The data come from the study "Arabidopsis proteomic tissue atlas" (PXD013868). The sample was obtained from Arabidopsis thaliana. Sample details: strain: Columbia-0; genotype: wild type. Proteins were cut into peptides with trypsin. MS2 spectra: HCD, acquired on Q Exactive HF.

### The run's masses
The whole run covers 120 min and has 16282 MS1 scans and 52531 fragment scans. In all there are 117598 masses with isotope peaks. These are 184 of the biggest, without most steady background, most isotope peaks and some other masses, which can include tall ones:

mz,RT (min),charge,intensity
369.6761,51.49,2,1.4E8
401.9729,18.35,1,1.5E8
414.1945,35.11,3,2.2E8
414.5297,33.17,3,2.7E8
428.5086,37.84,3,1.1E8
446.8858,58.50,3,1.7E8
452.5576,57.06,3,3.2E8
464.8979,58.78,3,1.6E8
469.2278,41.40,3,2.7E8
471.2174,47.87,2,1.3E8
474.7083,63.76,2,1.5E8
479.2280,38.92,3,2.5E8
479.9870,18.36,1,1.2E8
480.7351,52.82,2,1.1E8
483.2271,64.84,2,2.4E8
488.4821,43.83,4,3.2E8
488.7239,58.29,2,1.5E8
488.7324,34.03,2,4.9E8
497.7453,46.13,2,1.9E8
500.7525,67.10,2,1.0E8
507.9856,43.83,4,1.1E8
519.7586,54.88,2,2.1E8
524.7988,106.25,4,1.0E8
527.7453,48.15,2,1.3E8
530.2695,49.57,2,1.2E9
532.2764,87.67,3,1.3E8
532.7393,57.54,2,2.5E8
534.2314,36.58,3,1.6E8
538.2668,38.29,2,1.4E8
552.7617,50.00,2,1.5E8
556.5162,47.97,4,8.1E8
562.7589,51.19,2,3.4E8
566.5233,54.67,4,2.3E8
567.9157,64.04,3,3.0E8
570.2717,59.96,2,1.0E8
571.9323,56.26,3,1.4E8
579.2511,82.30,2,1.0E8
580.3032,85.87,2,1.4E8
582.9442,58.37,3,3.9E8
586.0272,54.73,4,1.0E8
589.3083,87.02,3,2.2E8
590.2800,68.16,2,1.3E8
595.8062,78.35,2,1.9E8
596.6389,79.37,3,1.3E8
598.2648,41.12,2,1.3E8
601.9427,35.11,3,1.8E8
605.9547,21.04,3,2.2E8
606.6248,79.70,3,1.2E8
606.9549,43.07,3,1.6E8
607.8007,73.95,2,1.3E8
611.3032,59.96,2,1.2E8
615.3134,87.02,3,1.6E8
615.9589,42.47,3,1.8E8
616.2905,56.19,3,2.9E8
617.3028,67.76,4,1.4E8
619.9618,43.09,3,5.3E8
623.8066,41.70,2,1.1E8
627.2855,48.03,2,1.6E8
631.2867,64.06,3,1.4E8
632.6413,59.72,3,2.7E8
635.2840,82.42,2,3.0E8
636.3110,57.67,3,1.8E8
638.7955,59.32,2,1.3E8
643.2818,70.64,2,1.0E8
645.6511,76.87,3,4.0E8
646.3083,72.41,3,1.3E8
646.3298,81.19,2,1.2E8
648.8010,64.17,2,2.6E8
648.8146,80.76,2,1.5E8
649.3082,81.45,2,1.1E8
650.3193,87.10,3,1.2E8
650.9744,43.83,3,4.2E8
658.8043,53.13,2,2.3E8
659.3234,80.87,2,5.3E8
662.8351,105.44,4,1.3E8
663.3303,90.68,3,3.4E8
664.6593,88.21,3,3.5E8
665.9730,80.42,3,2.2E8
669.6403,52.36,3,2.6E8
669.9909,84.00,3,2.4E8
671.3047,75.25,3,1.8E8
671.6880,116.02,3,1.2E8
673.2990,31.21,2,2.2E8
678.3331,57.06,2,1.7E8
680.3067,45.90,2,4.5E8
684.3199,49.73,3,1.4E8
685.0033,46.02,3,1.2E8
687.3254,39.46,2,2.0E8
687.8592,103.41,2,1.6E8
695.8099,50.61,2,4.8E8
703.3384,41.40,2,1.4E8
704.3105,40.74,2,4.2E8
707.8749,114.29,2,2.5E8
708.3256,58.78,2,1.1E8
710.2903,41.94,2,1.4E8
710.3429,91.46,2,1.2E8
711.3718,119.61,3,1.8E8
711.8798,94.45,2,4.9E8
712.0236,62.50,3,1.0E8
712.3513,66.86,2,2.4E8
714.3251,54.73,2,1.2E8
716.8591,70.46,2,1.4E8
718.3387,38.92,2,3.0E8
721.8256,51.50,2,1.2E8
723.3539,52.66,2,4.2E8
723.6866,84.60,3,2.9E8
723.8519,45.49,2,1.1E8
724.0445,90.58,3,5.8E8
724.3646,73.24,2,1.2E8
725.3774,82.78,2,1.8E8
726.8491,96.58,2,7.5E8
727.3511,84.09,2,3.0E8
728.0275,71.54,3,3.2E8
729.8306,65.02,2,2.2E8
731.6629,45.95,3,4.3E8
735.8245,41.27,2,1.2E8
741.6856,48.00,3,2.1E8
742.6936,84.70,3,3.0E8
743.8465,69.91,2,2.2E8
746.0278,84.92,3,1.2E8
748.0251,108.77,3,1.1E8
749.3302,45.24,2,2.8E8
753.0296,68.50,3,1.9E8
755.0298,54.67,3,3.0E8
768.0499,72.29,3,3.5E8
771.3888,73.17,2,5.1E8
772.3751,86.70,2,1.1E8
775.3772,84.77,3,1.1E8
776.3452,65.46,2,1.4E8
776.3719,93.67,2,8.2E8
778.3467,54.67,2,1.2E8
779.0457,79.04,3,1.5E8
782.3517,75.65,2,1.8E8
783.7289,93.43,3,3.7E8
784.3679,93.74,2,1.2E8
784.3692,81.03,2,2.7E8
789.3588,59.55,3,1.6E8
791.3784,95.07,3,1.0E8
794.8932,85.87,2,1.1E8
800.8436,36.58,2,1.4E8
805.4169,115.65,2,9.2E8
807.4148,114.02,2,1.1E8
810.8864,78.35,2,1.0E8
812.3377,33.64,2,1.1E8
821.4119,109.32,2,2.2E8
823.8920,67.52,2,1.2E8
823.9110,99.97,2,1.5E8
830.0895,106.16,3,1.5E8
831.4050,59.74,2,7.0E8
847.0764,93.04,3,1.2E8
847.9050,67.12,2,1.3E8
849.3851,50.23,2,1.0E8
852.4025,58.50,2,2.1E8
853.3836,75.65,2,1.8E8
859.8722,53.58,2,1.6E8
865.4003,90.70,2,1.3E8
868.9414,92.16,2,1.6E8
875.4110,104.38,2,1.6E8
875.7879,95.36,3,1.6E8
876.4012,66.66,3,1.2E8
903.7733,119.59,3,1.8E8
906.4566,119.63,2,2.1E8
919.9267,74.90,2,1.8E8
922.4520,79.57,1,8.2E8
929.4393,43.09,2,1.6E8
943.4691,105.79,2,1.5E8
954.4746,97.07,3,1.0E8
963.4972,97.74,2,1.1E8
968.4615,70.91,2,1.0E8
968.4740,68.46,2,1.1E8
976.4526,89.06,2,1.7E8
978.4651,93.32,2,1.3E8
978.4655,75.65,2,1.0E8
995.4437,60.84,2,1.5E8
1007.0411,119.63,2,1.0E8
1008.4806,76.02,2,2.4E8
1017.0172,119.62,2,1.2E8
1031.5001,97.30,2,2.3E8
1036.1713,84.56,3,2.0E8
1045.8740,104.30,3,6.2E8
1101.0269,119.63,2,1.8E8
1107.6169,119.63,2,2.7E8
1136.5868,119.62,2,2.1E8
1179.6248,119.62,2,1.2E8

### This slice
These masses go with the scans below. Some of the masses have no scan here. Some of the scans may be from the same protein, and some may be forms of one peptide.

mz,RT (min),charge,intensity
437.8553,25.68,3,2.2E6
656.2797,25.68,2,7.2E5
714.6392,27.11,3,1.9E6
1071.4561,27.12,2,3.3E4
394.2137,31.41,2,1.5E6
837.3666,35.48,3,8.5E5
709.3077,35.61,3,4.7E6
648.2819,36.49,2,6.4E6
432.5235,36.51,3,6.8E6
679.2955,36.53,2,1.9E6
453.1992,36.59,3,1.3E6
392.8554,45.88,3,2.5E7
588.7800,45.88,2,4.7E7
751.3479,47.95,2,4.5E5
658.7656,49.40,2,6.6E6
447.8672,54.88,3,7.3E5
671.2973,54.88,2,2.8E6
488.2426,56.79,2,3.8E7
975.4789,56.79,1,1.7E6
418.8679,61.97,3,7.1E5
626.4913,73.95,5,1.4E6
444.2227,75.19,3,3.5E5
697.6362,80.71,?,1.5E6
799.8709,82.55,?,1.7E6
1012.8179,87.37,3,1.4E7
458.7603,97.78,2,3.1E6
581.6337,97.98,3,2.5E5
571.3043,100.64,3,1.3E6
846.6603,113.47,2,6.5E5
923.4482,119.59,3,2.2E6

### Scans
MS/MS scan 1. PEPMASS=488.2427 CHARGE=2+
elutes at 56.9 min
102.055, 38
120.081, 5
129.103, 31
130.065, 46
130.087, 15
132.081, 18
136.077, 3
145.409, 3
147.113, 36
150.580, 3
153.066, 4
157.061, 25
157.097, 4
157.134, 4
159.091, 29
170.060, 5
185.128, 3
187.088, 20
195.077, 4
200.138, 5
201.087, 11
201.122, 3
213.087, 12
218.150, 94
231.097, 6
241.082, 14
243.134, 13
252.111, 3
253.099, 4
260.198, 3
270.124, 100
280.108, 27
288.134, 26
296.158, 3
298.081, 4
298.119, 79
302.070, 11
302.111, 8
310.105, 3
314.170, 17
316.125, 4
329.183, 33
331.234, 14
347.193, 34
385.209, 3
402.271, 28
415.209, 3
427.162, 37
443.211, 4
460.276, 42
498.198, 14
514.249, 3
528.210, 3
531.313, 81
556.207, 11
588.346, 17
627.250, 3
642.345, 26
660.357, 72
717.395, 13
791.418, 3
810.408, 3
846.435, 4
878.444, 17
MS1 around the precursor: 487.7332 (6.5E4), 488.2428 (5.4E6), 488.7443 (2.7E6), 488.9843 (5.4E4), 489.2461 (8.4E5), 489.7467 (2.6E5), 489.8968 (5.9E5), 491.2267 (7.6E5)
Candidates, best first: {"EWEALEAK": "very high"}
Protein: SWI/SNF complex subunit SWI3D (SWI3D, Q8VY05)
Ions assigned: 102.055 is a1; 129.103 is y1-H2O; 130.087 is y1-NH3; 147.113 is y1; 157.134 is AL-CO internal; 159.091 is imm W; 185.128 is AL internal; 200.138 is y2-H2O; 201.087 is EA internal; 201.122 is y2-NH3; 218.150 is y2; 243.134 is LE internal; 288.134 is a2; 296.158 is EAL-H2O internal; 298.119 is b2-H2O; 314.170 is EAL internal; 329.183 is y3-H2O; 347.193 is y3; 385.209 is ALEA internal; 415.209 is y7-NH3++; 427.162 is b3-H2O; 443.211 is EALE internal; 460.276 is y4; 498.198 is b4-H2O; 531.313 is y5; 642.345 is y6-H2O; 660.357 is y6; 846.435 is y7

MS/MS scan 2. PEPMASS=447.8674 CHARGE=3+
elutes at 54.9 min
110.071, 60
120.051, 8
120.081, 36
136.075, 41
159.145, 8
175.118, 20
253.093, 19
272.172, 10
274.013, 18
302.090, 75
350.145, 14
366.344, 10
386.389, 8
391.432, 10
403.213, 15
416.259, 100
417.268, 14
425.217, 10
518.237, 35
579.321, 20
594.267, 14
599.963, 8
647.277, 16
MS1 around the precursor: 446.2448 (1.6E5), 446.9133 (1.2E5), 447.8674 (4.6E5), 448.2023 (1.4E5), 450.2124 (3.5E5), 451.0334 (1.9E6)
Candidates, best first: {"HDPPFTEDMPR": "very high"}
Protein: 3-oxo-Delta(4,5)-steroid 5-beta-reductase (VEP1, Q9STX2)
Ions assigned: 110.071 is imm H; 120.081 is imm F; 175.118 is y1; 253.093 is b2; 272.172 is y2; 350.145 is b3; 403.213 is y3; 518.237 is y4; 594.267 is b5; 647.277 is y5

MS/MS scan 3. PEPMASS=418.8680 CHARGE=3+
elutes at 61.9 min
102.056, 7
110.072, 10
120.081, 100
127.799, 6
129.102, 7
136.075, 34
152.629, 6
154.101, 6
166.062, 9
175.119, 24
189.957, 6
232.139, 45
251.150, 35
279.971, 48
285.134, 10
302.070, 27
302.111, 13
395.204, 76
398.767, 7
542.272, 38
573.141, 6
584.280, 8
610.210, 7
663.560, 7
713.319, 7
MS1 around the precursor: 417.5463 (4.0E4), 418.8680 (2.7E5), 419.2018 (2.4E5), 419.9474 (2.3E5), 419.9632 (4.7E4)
Candidates, best first: {"IHFEGEFYGR": "very high"}
Protein: Scarecrow-like protein 31 (SCL31, Q3EDH0)
Ions assigned: 102.056 is imm E; 110.072 is imm H; 120.081 is imm F; 136.075 is imm Y; 175.119 is y1; 232.139 is y2; 251.150 is b2; 285.134 is HF internal; 395.204 is y3; 542.272 is y4; 584.280 is b5; 713.319 is b6

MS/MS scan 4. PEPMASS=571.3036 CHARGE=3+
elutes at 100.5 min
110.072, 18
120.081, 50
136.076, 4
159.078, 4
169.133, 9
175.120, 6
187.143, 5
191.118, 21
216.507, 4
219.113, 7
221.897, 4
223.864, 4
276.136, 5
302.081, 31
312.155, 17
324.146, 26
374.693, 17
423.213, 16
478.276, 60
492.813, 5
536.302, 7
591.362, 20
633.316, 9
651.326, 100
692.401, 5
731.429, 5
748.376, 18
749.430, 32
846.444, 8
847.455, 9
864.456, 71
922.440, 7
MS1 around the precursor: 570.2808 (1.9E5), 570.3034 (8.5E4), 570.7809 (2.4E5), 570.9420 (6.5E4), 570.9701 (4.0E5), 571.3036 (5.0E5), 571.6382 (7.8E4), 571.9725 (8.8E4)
Candidates, best first: {"HWVLDPVDGTLGFVR at M+1": "very high"}
Protein: 3',5'-bisphosphate nucleotidase AHL (AHL, Q38945)
Ions assigned: 110.072 is imm H; 120.081 is imm F; 159.078 is GT internal; 175.120 is y1; 312.155 is DPV internal; 324.146 is b2; 374.693 is b6++; 423.213 is b3; 478.276 is y4; 536.302 is b4; 591.362 is y5; 633.316 is b5-H2O; 651.326 is b5; 692.401 is y6; 731.429 is y7-H2O; 748.376 is b6; 749.430 is y7; 846.444 is y8-H2O; 847.455 is b7; 864.456 is y8

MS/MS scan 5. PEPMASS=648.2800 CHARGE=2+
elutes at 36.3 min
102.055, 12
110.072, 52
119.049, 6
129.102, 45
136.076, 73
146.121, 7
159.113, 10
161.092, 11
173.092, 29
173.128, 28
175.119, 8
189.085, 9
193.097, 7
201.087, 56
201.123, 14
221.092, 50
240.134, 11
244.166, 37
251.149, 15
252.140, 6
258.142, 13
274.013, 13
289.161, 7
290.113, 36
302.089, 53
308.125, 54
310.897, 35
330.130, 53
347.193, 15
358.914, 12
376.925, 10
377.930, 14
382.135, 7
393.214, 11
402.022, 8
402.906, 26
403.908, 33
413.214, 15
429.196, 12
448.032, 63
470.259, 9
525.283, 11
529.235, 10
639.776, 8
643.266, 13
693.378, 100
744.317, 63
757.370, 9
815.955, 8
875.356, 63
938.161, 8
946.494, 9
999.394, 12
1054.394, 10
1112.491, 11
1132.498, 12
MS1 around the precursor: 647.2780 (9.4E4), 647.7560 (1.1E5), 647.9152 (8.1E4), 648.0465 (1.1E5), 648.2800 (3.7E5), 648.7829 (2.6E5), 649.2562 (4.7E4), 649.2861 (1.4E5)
Candidates, best first: {"YGSLMTDDHEK": "very high"}
Protein: Cullin-associated NEDD8-dissociated protein 1 (CAND1, Q8L5Y6)
Ions assigned: 102.055 is imm E; 110.072 is imm H; 129.102 is y1-H2O; 136.076 is imm Y; 193.097 is a2; 221.092 is b2; 258.142 is y2-H2O; 290.113 is b3-H2O; 308.125 is b3; 382.135 is DHE internal; 413.214 is y3; 529.235 is y9-H2O++; 639.776 is precursor-NH3++; 643.266 is y5; 744.317 is y6; 875.356 is y7; 1132.498 is y10

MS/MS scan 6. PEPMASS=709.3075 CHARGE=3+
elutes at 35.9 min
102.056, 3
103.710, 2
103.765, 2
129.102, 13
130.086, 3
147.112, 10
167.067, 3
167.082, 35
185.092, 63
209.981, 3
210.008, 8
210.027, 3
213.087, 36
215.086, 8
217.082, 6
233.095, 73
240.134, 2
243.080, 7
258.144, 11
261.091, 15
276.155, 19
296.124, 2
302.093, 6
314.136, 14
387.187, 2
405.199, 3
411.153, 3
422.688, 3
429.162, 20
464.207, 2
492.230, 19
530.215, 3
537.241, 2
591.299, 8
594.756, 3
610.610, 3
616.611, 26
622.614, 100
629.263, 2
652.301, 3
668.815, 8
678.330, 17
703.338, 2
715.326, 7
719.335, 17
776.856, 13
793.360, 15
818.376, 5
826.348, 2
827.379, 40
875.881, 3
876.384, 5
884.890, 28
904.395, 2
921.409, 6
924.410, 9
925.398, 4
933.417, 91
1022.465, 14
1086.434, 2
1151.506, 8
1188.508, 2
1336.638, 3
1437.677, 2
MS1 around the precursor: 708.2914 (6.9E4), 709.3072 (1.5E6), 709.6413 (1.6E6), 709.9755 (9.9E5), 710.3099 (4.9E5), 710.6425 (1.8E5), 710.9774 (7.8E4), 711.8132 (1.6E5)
Candidates, best first: {"EMPDTDTGKETQDSVSEEK": "very high"}
Protein: SWI/SNF complex subunit SWI3D (SWI3D, Q8VY05)
Ions assigned: 102.056 is a1; 129.102 is y1-H2O; 130.086 is y1-NH3; 147.112 is y1; 185.092 is PD-CO internal; 213.087 is PD internal; 217.082 is DT internal; 233.095 is a2; 243.080 is b2-H2O; 258.144 is y2-H2O; 261.091 is b2; 276.155 is y2; 296.124 is PDT-H2O internal; 314.136 is PDT internal; 387.187 is y3-H2O; 405.199 is y3; 429.162 is PDTD internal; 492.230 is y4; 591.299 is y5; 622.614 is y17+++; 668.815 is y12++; 678.330 is y6; 719.335 is y13++; 776.856 is y14++; 793.360 is y7; 818.376 is y15-H2O++; 827.379 is y15++; 875.881 is y16-H2O++; 876.384 is y16-NH3++; 884.890 is y16++; 904.395 is y8-NH3; 921.409 is y8; 924.410 is y17-H2O++; 933.417 is y17++; 1022.465 is y9; 1086.434 is b10-H2O; 1151.506 is y10; 1437.677 is y13

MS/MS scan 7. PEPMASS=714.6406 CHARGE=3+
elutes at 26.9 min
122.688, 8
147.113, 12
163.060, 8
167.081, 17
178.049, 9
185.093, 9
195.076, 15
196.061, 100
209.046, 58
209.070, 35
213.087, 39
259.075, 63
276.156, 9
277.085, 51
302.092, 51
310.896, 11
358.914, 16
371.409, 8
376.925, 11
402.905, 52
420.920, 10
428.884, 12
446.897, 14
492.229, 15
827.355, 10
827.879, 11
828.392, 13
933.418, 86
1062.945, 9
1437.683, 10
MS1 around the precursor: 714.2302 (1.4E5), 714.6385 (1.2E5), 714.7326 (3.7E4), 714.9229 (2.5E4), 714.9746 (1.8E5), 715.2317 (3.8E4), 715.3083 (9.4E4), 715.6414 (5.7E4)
Compared with scan 6, this peptide measures about 16.00 Da heavier. The peaks in common include scan 6's y1, y2, y4, y13 and y17++. Moved by the same mass: that scan's b2 to 277.085.
Candidates, best first: {"EM(ox)PDTDTGKETQDSVSEEK": "high"}
Protein: SWI/SNF complex subunit SWI3D (SWI3D, Q8VY05)
Ions assigned: 147.113 is y1; 213.087 is b2-CH4SO; 259.075 is b2-H2O; 276.156 is y2; 277.085 is b2; 492.229 is y4; 933.418 is y17++; 1437.683 is y13

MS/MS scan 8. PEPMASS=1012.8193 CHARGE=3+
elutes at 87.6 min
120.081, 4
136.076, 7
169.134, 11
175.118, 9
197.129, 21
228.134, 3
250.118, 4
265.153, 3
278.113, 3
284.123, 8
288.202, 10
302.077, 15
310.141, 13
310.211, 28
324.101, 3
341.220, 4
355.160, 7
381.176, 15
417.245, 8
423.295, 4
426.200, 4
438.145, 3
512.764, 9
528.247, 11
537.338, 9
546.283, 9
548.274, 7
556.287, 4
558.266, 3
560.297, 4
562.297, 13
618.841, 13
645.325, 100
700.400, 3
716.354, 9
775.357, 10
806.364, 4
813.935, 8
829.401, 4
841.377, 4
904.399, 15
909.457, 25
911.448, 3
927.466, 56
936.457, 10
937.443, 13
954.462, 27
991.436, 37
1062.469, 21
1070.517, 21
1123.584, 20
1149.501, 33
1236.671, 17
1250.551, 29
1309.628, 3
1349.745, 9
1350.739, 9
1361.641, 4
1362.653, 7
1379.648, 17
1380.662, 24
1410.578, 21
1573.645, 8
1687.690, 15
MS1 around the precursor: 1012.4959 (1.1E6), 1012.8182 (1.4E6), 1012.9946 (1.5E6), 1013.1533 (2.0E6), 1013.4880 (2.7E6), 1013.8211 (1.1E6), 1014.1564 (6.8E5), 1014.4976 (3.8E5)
Candidates, best first: {"FGTHLGNTVPVLINYC(cam)TSASENDEELR": "very high"}
Protein: Cullin-associated NEDD8-dissociated protein 1 (CAND1, Q8L5Y6)
Ions assigned: 120.081 is imm F; 136.076 is imm Y; 169.134 is VP-CO internal; 175.118 is y1; 197.129 is VP internal; 228.134 is IN internal; 250.118 is NY-CO internal; 278.113 is NY internal; 288.202 is y2; 310.211 is PVL internal; 324.101 is YC(cam) internal; 341.220 is LIN internal; 417.245 is y3; 423.295 is PVLI internal; 438.145 is NYC(cam) internal; 512.764 is b10++; 537.338 is PVLIN internal; 546.283 is y4; 556.287 is b5; 562.297 is b11++; 618.841 is b12++; 700.400 is PVLINY internal; 775.357 is y6; 813.935 is b15++; 904.399 is y7; 909.457 is b9-H2O; 927.466 is b9; 991.436 is y8; 1062.469 is y9; 1123.584 is b11; 1149.501 is y10; 1236.671 is b12; 1250.551 is y11; 1349.745 is b13; 1350.739 is b13 iso1; 1410.578 is y12; 1573.645 is y13; 1687.690 is y14

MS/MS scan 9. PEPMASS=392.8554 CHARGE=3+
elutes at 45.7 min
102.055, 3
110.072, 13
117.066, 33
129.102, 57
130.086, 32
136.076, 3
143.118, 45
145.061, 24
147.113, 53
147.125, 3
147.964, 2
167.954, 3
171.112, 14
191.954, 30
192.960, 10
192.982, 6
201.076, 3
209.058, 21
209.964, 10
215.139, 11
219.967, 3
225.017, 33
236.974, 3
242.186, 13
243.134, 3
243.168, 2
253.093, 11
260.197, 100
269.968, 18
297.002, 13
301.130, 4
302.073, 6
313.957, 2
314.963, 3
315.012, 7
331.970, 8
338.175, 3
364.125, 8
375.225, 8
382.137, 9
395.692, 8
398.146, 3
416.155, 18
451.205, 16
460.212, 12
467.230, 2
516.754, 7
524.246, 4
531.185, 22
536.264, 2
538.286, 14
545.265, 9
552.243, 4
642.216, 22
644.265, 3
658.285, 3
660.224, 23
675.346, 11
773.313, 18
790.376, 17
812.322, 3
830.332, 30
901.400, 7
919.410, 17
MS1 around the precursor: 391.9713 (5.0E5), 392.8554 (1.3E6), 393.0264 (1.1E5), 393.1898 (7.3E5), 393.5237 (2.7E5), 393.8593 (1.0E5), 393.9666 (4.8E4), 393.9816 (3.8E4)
Candidates, best first: {"SGLEDHYDLK": "very high"}
Protein: Cullin-associated NEDD8-dissociated protein 1 (CAND1, Q8L5Y6)
Ions assigned: 102.055 is imm E; 110.072 is imm H; 117.066 is a2; 129.102 is y1-H2O; 130.086 is y1-NH3; 136.076 is imm Y; 143.118 is GL-CO internal; 145.061 is b2; 147.113 is y1; 171.112 is GL internal; 215.139 is LE-CO internal; 242.186 is y2-H2O; 243.134 is LE internal; 243.168 is y2-NH3; 253.093 is DH internal; 260.197 is y2; 301.130 is HY internal; 338.175 is y5++; 364.125 is EDH-H2O internal; 375.225 is y3; 382.137 is EDH internal; 395.692 is y6++; 416.155 is DHY internal; 451.205 is y7-H2O++; 460.212 is y7++; 516.754 is y8++; 531.185 is DHYD internal; 536.264 is y9-H2O++; 538.286 is y4; 545.265 is y9++; 675.346 is y5; 790.376 is y6; 901.400 is y7-H2O; 919.410 is y7

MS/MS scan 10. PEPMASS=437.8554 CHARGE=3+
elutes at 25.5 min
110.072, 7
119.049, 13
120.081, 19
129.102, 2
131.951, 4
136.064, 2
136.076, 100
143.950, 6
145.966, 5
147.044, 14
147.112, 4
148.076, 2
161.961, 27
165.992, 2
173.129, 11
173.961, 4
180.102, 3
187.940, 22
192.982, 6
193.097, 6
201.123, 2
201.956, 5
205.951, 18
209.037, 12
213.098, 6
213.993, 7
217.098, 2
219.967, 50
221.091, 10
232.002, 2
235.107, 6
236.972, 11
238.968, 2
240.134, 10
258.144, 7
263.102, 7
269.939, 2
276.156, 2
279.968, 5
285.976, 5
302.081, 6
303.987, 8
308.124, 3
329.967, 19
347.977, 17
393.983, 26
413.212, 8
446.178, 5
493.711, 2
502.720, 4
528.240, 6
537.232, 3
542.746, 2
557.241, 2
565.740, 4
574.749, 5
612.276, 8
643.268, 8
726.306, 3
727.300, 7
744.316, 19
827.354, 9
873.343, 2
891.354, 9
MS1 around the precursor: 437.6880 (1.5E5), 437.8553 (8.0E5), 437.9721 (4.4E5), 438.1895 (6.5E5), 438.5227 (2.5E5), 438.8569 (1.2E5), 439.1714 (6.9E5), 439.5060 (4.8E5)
Relative to scan 5, the neutral mass is about 16.00 Da heavier. Shared peaks include scan 5's b2, b3, y3, y5 and y6. Moved by the same mass: scan 5's y7 to 891.354.
Candidates, best first: {"YGSLM(ox)TDDHEK": "very high"}
Protein: Cullin-associated NEDD8-dissociated protein 1 (CAND1, Q8L5Y6)
Ions assigned: 110.072 is imm H; 129.102 is y1-H2O; 136.076 is imm Y; 147.112 is y1; 193.097 is a2; 221.091 is b2; 258.144 is y2-H2O; 276.156 is y2; 308.124 is b3; 413.212 is y3; 446.178 is y7++; 493.711 is y8-H2O++; 502.720 is y8++; 528.240 is y4; 537.232 is y9-H2O++; 542.746 is y10-CH4SO++; 565.740 is y10-H2O++; 574.749 is y10++; 643.268 is y5; 726.306 is y6-H2O; 744.316 is y6; 827.354 is y7-CH4SO; 873.343 is y7-H2O; 891.354 is y7

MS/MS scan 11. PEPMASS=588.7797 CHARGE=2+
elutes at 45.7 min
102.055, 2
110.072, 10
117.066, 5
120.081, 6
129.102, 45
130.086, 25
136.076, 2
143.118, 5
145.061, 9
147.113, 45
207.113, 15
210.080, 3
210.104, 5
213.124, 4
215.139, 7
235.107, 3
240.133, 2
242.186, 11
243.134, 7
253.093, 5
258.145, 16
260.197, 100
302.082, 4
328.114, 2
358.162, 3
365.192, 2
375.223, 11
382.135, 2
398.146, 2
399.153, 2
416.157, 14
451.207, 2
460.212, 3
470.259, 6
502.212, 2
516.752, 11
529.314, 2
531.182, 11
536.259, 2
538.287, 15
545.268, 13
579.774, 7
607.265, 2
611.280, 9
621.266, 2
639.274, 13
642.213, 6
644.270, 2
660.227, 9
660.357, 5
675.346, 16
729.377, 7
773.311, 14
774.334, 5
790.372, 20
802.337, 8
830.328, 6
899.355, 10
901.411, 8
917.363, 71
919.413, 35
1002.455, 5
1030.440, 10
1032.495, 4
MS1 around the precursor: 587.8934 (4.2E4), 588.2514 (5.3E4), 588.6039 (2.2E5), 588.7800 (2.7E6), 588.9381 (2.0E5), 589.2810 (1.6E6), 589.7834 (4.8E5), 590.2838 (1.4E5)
Same neutral mass as scan 9, at another charge and at about the same time. Shared peaks include scan 9's y3, y4, y5, y6, y7, y7++, y8++ and y9++.
Candidates, best first: {"SGLEDHYDLK": "very high"}
Protein: Cullin-associated NEDD8-dissociated protein 1 (CAND1, Q8L5Y6)
Ions assigned: 102.055 is imm E; 110.072 is imm H; 117.066 is a2; 129.102 is y1-H2O; 130.086 is y1-NH3; 136.076 is imm Y; 145.061 is b2; 147.113 is y1; 215.139 is LE-CO internal; 240.133 is b3-H2O; 242.186 is y2-H2O; 243.134 is LE internal; 253.093 is DH internal; 258.145 is b3; 260.197 is y2; 358.162 is LED internal; 375.223 is y3; 382.135 is EDH internal; 416.157 is DHY internal; 451.207 is y7-H2O++; 460.212 is y7++; 502.212 is b5; 516.752 is y8++; 531.182 is DHYD internal; 536.259 is y9-H2O++; 538.287 is y4; 545.268 is y9++; 579.774 is precursor-H2O++; 611.280 is a6; 621.266 is b6-H2O; 639.274 is b6; 675.346 is y5; 790.372 is y6; 802.337 is b7; 899.355 is b8-H2O; 901.411 is y7-H2O; 917.363 is b8; 919.413 is y7; 1002.455 is a9; 1030.440 is b9; 1032.495 is y8

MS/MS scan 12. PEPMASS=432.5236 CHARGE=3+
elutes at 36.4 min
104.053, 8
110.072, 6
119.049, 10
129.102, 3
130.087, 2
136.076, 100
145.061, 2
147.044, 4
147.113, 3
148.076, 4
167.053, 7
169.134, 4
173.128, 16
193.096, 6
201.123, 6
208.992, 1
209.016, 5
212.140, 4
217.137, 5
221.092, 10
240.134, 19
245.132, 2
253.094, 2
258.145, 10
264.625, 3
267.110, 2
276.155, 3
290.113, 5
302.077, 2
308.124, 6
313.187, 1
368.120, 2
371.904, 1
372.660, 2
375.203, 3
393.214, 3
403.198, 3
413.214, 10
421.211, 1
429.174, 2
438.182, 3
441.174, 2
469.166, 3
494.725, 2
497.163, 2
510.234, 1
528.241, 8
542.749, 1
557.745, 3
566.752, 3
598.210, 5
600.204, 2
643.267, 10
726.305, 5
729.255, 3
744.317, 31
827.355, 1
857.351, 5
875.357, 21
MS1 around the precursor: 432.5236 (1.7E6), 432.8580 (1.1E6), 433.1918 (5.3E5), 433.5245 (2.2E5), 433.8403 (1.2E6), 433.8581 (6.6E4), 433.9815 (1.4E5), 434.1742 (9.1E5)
Same neutral mass as scan 5, at another charge and at about the same time. Recurring here: that scan's b2, b3, y3, y5, y6 and y7.
Candidates, best first: {"YGSLMTDDHEK": "very high"}
Protein: Cullin-associated NEDD8-dissociated protein 1 (CAND1, Q8L5Y6)
Ions assigned: 104.053 is imm M; 110.072 is imm H; 129.102 is y1-H2O; 130.087 is y1-NH3; 136.076 is imm Y; 145.061 is GS internal; 147.113 is y1; 173.128 is SL-CO internal; 193.096 is a2; 201.123 is SL internal; 217.137 is LM-CO internal; 221.092 is b2; 245.132 is LM internal; 253.094 is DH internal; 258.145 is y2-H2O; 264.625 is y4++; 267.110 is HE internal; 276.155 is y2; 290.113 is b3-H2O; 308.124 is b3; 368.120 is DDH internal; 372.660 is y6++; 393.214 is a4; 403.198 is b4-H2O; 413.214 is y3; 421.211 is b4; 429.174 is y7-H2O++; 438.182 is y7++; 469.166 is TDDH internal; 494.725 is y8++; 497.163 is DDHE internal; 510.234 is y4-H2O; 528.241 is y4; 557.745 is y10-H2O++; 566.752 is y10++; 643.267 is y5; 726.305 is y6-H2O; 744.317 is y6; 857.351 is y7-H2O; 875.357 is y7

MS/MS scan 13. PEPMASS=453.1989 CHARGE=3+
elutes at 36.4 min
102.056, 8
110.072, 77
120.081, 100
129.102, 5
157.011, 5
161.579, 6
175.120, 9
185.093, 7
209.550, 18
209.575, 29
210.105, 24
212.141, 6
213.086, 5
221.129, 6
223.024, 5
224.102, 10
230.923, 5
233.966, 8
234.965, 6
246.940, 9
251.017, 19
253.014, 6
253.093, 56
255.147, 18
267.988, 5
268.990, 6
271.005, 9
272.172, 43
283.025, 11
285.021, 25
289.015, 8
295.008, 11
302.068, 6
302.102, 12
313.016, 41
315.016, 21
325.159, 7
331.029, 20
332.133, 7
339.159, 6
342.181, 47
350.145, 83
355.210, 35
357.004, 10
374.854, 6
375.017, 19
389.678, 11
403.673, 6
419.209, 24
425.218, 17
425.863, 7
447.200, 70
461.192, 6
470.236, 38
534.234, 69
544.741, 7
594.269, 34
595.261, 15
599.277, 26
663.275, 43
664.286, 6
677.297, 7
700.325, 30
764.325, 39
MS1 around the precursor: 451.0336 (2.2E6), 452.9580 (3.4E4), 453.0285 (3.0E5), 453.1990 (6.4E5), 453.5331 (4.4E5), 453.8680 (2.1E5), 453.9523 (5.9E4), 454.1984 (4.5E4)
Compared with scan 2, this peptide measures about 15.99 Da heavier. Recurring here: scan 2's b2, b3, b5, y1 and y2. Shifted by that mass: that scan's y3 to 419.209, y4 to 534.234, y5 to 663.275.
Candidates, best first: {"HDPPFTEDM(ox)PR": "very high"}
Protein: 3-oxo-Delta(4,5)-steroid 5-beta-reductase (VEP1, Q9STX2)
Ions assigned: 102.056 is imm E; 110.072 is imm H; 120.081 is imm F; 175.120 is y1; 185.093 is DP-CO internal; 210.105 is y3++; 213.086 is DP internal; 224.102 is b4++; 253.093 is b2; 255.147 is y2-NH3; 272.172 is y2; 332.133 is b3-H2O; 339.159 is b6-H2O++; 342.181 is PPF internal; 350.145 is b3; 355.210 is y3-CH4SO; 403.673 is b7-H2O++; 419.209 is y3; 447.200 is b4; 461.192 is b8-H2O++; 470.236 is y4-CH4SO; 534.234 is y4; 544.741 is y9-NH3++; 594.269 is b5; 599.277 is y5-CH4SO; 663.275 is y5; 677.297 is b6-H2O; 700.325 is y6-CH4SO; 764.325 is y6

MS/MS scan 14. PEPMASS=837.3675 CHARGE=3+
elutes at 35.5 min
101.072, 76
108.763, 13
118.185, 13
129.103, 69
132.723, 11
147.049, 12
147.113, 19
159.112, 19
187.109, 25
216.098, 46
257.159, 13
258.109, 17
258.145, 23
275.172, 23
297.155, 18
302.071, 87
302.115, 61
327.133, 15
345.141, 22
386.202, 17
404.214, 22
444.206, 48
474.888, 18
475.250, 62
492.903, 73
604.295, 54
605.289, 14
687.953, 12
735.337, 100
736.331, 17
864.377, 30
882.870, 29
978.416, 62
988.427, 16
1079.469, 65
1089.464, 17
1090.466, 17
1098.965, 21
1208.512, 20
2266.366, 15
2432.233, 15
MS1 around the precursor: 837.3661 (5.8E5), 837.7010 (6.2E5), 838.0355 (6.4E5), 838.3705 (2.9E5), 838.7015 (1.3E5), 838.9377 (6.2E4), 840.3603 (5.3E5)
Candidates, best first: {"VSQESSKPGDASEETNEMEAEQK": "very high"}
Protein: SWI/SNF complex subunit SWI3D (SWI3D, Q8VY05)
Ions assigned: 101.072 is imm Q; 129.103 is y1-H2O; 147.113 is y1; 159.112 is a2; 187.109 is b2; 216.098 is SQ internal; 257.159 is y2-H2O; 258.109 is QE internal; 258.145 is y2-NH3; 275.172 is y2; 297.155 is b3-H2O; 327.133 is SQE-H2O internal; 345.141 is SQE internal; 386.202 is y3-H2O; 404.214 is y3; 444.206 is b4; 475.250 is y4; 604.295 is y5; 735.337 is y6; 864.377 is y7; 882.870 is y16++; 978.416 is y8; 1079.469 is y9; 1089.464 is y20-H2O++; 1208.512 is y10

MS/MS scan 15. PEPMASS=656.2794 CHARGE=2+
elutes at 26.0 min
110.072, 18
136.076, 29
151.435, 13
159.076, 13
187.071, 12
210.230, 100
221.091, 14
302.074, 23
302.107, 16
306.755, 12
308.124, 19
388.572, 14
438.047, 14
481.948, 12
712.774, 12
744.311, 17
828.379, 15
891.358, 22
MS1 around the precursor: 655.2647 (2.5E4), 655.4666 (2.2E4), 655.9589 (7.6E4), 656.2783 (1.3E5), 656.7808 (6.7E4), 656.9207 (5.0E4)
Same neutral mass as scan 10, in a different charge state and at about the same time. Recurring here: scan 10's b2, b3, y6 and y7.
Candidates, best first: {"YGSLM(ox)TDDHEK": "high"}
Protein: Cullin-associated NEDD8-dissociated protein 1 (CAND1, Q8L5Y6)
Ions assigned: 110.072 is imm H; 136.076 is imm Y; 221.091 is b2; 308.124 is b3; 744.311 is y6; 891.358 is y7

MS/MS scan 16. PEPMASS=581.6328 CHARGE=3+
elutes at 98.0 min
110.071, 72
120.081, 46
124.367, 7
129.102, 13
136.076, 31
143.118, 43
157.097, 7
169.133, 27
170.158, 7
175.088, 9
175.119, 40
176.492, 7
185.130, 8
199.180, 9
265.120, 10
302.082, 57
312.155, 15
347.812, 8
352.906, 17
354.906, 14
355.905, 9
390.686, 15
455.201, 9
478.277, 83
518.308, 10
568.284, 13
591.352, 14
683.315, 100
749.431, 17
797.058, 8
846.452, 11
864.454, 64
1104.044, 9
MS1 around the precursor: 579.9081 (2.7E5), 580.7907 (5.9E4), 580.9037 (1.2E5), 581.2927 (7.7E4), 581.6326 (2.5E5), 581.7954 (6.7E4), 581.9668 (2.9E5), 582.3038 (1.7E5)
Candidates, best first: {"HW(diox)VLDPVDGTLGFVR": "high"}
Protein: 3',5'-bisphosphate nucleotidase AHL (AHL, Q38945)
Ions assigned: 110.071 is imm H; 120.081 is imm F; 175.119 is y1; 312.155 is DPV internal; 390.686 is b6++; 455.201 is b3; 478.277 is y4; 568.284 is b4; 591.352 is y5; 683.315 is b5; 749.431 is y7; 846.452 is y8-H2O; 864.454 is y8

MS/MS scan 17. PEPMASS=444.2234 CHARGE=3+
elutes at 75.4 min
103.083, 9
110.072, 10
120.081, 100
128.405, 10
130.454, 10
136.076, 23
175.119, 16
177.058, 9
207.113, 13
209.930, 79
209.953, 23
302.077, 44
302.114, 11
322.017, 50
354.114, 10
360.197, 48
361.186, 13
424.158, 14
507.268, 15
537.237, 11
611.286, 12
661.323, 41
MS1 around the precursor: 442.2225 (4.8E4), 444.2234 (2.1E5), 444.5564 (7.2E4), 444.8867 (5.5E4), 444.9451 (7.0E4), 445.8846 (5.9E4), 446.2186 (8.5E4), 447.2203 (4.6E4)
Candidates, best first: {"LRFEDYFANR": "high"}
Protein: Ubiquitin-activating enzyme E1 2 (UBA2, P92974)
Ions assigned: 120.081 is imm F; 136.076 is imm Y; 175.119 is y1; 360.197 is y3; 507.268 is y4; 661.323 is b5

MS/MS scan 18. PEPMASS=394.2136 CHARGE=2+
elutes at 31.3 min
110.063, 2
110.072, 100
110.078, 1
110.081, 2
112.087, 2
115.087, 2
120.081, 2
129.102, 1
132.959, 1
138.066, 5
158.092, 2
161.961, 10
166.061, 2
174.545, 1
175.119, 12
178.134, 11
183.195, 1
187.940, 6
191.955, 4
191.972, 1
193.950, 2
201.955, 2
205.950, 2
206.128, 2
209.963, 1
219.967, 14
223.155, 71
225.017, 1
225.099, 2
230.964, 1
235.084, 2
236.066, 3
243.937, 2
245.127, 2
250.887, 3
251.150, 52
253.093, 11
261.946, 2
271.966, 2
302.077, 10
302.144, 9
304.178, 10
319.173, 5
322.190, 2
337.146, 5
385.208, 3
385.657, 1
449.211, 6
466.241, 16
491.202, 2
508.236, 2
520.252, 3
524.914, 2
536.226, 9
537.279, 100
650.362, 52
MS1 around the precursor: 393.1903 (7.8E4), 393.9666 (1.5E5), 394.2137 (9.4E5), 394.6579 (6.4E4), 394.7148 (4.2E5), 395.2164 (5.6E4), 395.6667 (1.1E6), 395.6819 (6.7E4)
Candidates, best first: {"HLAFGSR": "very high"}
Protein: Ubiquitin-activating enzyme E1 2 (UBA2, P92974)
Ions assigned: 110.072 is imm H; 112.087 is imm R-NH3; 120.081 is imm F; 158.092 is y1-NH3; 175.119 is y1; 223.155 is a2; 245.127 is y2-NH3; 251.150 is b2; 302.144 is y3-NH3; 304.178 is b3-H2O; 319.173 is y3; 322.190 is b3; 385.208 is precursor-H2O++; 449.211 is y4-NH3; 466.241 is y4; 520.252 is y5-NH3; 537.279 is y5; 650.362 is y6

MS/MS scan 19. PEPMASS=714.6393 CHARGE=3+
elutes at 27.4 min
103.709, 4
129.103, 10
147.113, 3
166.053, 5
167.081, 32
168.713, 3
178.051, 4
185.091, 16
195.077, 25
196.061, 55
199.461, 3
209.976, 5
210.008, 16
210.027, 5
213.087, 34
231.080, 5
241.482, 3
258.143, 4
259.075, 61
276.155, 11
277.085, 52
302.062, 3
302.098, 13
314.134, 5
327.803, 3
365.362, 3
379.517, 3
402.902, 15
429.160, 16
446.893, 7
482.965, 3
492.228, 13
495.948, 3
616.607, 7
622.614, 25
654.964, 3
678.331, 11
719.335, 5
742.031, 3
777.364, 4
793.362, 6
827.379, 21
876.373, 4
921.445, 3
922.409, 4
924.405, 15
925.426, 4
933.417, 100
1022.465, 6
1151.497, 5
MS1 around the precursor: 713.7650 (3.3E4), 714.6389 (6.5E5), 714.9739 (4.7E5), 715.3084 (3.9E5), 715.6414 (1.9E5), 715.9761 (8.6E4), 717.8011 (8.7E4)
Same precursor as scan 7. The peaks in common include that scan's b2, y1, y2, y4 and y17++.
Candidates, best first: {"EM(ox)PDTDTGKETQDSVSEEK": "very high"}
Protein: SWI/SNF complex subunit SWI3D (SWI3D, Q8VY05)
Ions assigned: 129.103 is y1-H2O; 147.113 is y1; 213.087 is b2-CH4SO; 258.143 is y2-H2O; 259.075 is b2-H2O; 276.155 is y2; 277.085 is b2; 314.134 is PDT internal; 429.160 is PDTD internal; 492.228 is y4; 622.614 is y17+++; 678.331 is y6; 719.335 is y13++; 793.362 is y7; 827.379 is y15++; 876.373 is y16-NH3++; 924.405 is y17-H2O++; 933.417 is y17++; 1022.465 is y9; 1151.497 is y10

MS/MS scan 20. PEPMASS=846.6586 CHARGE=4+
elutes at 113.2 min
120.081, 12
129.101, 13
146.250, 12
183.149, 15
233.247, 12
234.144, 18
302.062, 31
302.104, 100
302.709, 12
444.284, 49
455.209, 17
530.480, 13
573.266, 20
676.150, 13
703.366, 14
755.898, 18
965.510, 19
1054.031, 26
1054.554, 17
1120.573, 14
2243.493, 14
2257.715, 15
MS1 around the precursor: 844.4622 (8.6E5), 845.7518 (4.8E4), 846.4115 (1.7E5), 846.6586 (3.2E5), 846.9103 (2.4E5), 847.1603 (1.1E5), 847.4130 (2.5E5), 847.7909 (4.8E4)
Candidates, best first: {"AQC(cam)M(ox)LHFLQMPIEDAFLDQIDYKDPISK at M+1": "low", "AQC(cam)MLHFLQM(ox)PIEDAFLDQIDYKDPISK at M+1": "very low"}
Protein: SWI/SNF complex subunit SWI3D (SWI3D, Q8VY05), if the peptide is right
Ions assigned for the first candidate: 120.081 is imm F; 129.101 is y1-H2O; 234.144 is y2; 444.284 is y4; 573.266 is b9++; 965.510 is y8; 1054.031 is y18++

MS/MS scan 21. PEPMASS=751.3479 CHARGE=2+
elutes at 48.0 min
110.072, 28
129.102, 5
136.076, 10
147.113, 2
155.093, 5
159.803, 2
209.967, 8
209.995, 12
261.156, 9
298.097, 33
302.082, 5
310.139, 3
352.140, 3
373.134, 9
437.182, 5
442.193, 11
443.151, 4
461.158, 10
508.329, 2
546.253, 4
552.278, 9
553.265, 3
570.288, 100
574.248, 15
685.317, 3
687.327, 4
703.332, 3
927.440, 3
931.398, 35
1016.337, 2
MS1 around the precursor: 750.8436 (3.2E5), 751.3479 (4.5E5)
Candidates, best first: {"HC(cam)YILEDPPDNK at M+1": "very high"}
Protein: SWI/SNF complex subunit SWI3D (SWI3D, Q8VY05)
Ions assigned: 110.072 is imm H; 129.102 is y1-H2O; 136.076 is imm Y; 147.113 is y1; 261.156 is y2; 298.097 is b2; 310.139 is DPP internal; 437.182 is C(cam)YI internal; 443.151 is b3-H2O; 461.158 is b3; 546.253 is a4; 552.278 is y5-H2O; 553.265 is y5-NH3; 570.288 is y5; 574.248 is b4; 685.317 is y6; 687.327 is b5; 927.440 is y8; 931.398 is b7

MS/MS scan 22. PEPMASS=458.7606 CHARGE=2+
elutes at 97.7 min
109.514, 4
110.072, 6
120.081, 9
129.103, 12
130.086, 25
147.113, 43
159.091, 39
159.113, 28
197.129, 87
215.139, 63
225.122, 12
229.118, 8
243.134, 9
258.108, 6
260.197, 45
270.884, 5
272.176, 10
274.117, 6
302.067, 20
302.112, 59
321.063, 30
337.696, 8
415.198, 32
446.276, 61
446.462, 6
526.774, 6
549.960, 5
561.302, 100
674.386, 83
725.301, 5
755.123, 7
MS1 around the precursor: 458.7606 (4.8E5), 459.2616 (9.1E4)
Candidates, best first: {"ELLDWLK": "high"}
Protein: Ubiquitin-activating enzyme E1 2 (UBA2, P92974) (or a close relative)
Ions assigned: 129.103 is y1-H2O; 130.086 is y1-NH3; 147.113 is y1; 159.091 is imm W; 215.139 is a2; 225.122 is b2-H2O; 229.118 is LD internal; 243.134 is b2; 260.197 is y2; 274.117 is DW-CO internal; 302.112 is DW internal; 337.696 is y5++; 415.198 is LDW internal; 446.276 is y3; 561.302 is y4; 674.386 is y5

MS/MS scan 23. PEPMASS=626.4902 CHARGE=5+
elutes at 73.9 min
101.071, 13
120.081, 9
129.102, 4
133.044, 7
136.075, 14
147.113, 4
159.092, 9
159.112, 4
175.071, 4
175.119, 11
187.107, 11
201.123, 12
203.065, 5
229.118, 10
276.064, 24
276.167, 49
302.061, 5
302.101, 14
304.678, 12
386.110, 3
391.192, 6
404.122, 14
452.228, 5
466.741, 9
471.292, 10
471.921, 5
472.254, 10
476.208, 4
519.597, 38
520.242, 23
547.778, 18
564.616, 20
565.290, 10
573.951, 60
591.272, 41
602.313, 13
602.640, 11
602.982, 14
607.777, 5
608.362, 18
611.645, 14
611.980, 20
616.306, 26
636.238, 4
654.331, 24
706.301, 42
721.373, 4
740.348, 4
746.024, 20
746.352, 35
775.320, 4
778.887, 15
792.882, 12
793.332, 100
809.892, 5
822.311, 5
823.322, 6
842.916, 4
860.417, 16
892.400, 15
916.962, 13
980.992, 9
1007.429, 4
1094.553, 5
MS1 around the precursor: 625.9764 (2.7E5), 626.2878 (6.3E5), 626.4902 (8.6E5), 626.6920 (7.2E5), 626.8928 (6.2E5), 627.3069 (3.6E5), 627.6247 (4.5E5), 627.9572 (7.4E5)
Candidates, best first: {"RPRPTWNADHPIDYIQC(cam)DVSDAEDTR at M+1": "very high"}
Protein: 3-oxo-Delta(4,5)-steroid 5-beta-reductase (VEP1, Q9STX2)
Ions assigned: 101.071 is imm Q; 133.044 is imm C(cam); 136.075 is imm Y; 159.092 is imm W; 159.112 is VS-CO internal; 175.071 is SD-CO internal; 175.119 is y1; 187.107 is VS internal; 201.123 is ID-CO internal; 203.065 is SD internal; 229.118 is ID internal; 276.064 is C(cam)D internal; 276.167 is y2; 391.192 is y3; 404.122 is QC(cam)D internal; 519.597 is b13+++; 520.242 is y4; 547.778 is b9++; 573.951 is b14+++; 591.272 is y5; 608.362 is b5; 611.645 is b15+++; 611.980 is b15+++ iso1; 616.306 is b10++; 654.331 is b16+++; 706.301 is y6; 721.373 is b12++; 746.024 is b18+++; 746.352 is b18+++ iso1; 775.320 is y7-H2O; 778.887 is b13++; 793.332 is y7; 860.417 is b14++; 892.400 is y8; 916.962 is b15++; 980.992 is b16++; 1007.429 is y9; 1094.553 is b9

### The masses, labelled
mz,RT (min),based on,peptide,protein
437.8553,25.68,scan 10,YGSLM(ox)TDDHEK,CAND1
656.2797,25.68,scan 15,YGSLM(ox)TDDHEK,CAND1
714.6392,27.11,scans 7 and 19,EM(ox)PDTDTGKETQDSVSEEK,SWI3D
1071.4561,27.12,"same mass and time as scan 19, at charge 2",EM(ox)PDTDTGKETQDSVSEEK,SWI3D
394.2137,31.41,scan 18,HLAFGSR,UBA2
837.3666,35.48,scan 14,VSQESSKPGDASEETNEMEAEQK,SWI3D
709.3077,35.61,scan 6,EMPDTDTGKETQDSVSEEK,SWI3D
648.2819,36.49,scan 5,YGSLMTDDHEK,CAND1
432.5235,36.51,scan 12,YGSLMTDDHEK,CAND1
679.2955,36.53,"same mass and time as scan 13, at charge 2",HDPPFTEDM(ox)PR,VEP1
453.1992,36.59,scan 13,HDPPFTEDM(ox)PR,VEP1
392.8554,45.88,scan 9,SGLEDHYDLK,CAND1
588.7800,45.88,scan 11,SGLEDHYDLK,CAND1
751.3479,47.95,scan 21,HC(cam)YILEDPPDNK at M+1,SWI3D
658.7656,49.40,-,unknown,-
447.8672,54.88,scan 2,HDPPFTEDMPR,VEP1
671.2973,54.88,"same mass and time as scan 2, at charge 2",HDPPFTEDMPR,VEP1
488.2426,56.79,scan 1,EWEALEAK,SWI3D
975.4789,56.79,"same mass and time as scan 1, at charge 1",EWEALEAK,SWI3D
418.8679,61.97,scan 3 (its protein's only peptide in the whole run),IHFEGEFYGR,SCL31 (rests on one peptide)
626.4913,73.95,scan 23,RPRPTWNADHPIDYIQC(cam)DVSDAEDTR at M+1,VEP1
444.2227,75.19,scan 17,LRFEDYFANR,UBA2
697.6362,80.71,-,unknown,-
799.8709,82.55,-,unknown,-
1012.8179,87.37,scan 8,FGTHLGNTVPVLINYC(cam)TSASENDEELR,CAND1
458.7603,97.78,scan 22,ELLDWLK,UBA2 (or a close relative)
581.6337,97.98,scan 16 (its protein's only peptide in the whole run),HW(diox)VLDPVDGTLGFVR,AHL (rests on one peptide)
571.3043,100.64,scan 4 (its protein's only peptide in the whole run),HWVLDPVDGTLGFVR at M+1,AHL (rests on one peptide)
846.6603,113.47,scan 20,AQC(cam)M(ox)LHFLQMPIEDAFLDQIDYKDPISK at M+1 (uncertain),"SWI3D, if the peptide is right"
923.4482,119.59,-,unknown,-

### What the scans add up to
- Scans 1, 6, 7, 14, 19 and 21: 4 peptides of SWI/SNF complex subunit SWI3D (SWI3D, Q8VY05). These scans cover residues 122-129, 474-496, 586-597 and 641-659 of its 985 residues. Scan 20 may belong here too.
- Scans 2, 13 and 23: 2 peptides of 3-oxo-Delta(4,5)-steroid 5-beta-reductase (VEP1, Q9STX2). These scans cover residues 64-89 and 161-171 of its 388 residues.
- Scans 5, 8, 9, 10, 11, 12 and 15: 3 peptides of Cullin-associated NEDD8-dissociated protein 1 (CAND1, Q8L5Y6). These scans cover residues 161-171, 246-272 and 1112-1121 of its 1219 residues.
- Scans 17, 18 and 22: 3 peptides of Ubiquitin-activating enzyme E1 2 (UBA2, P92974). These scans cover residues 408-414, 734-743 and 996-1002 of its 1077 residues. 1 of the peptides could also come from a close relative.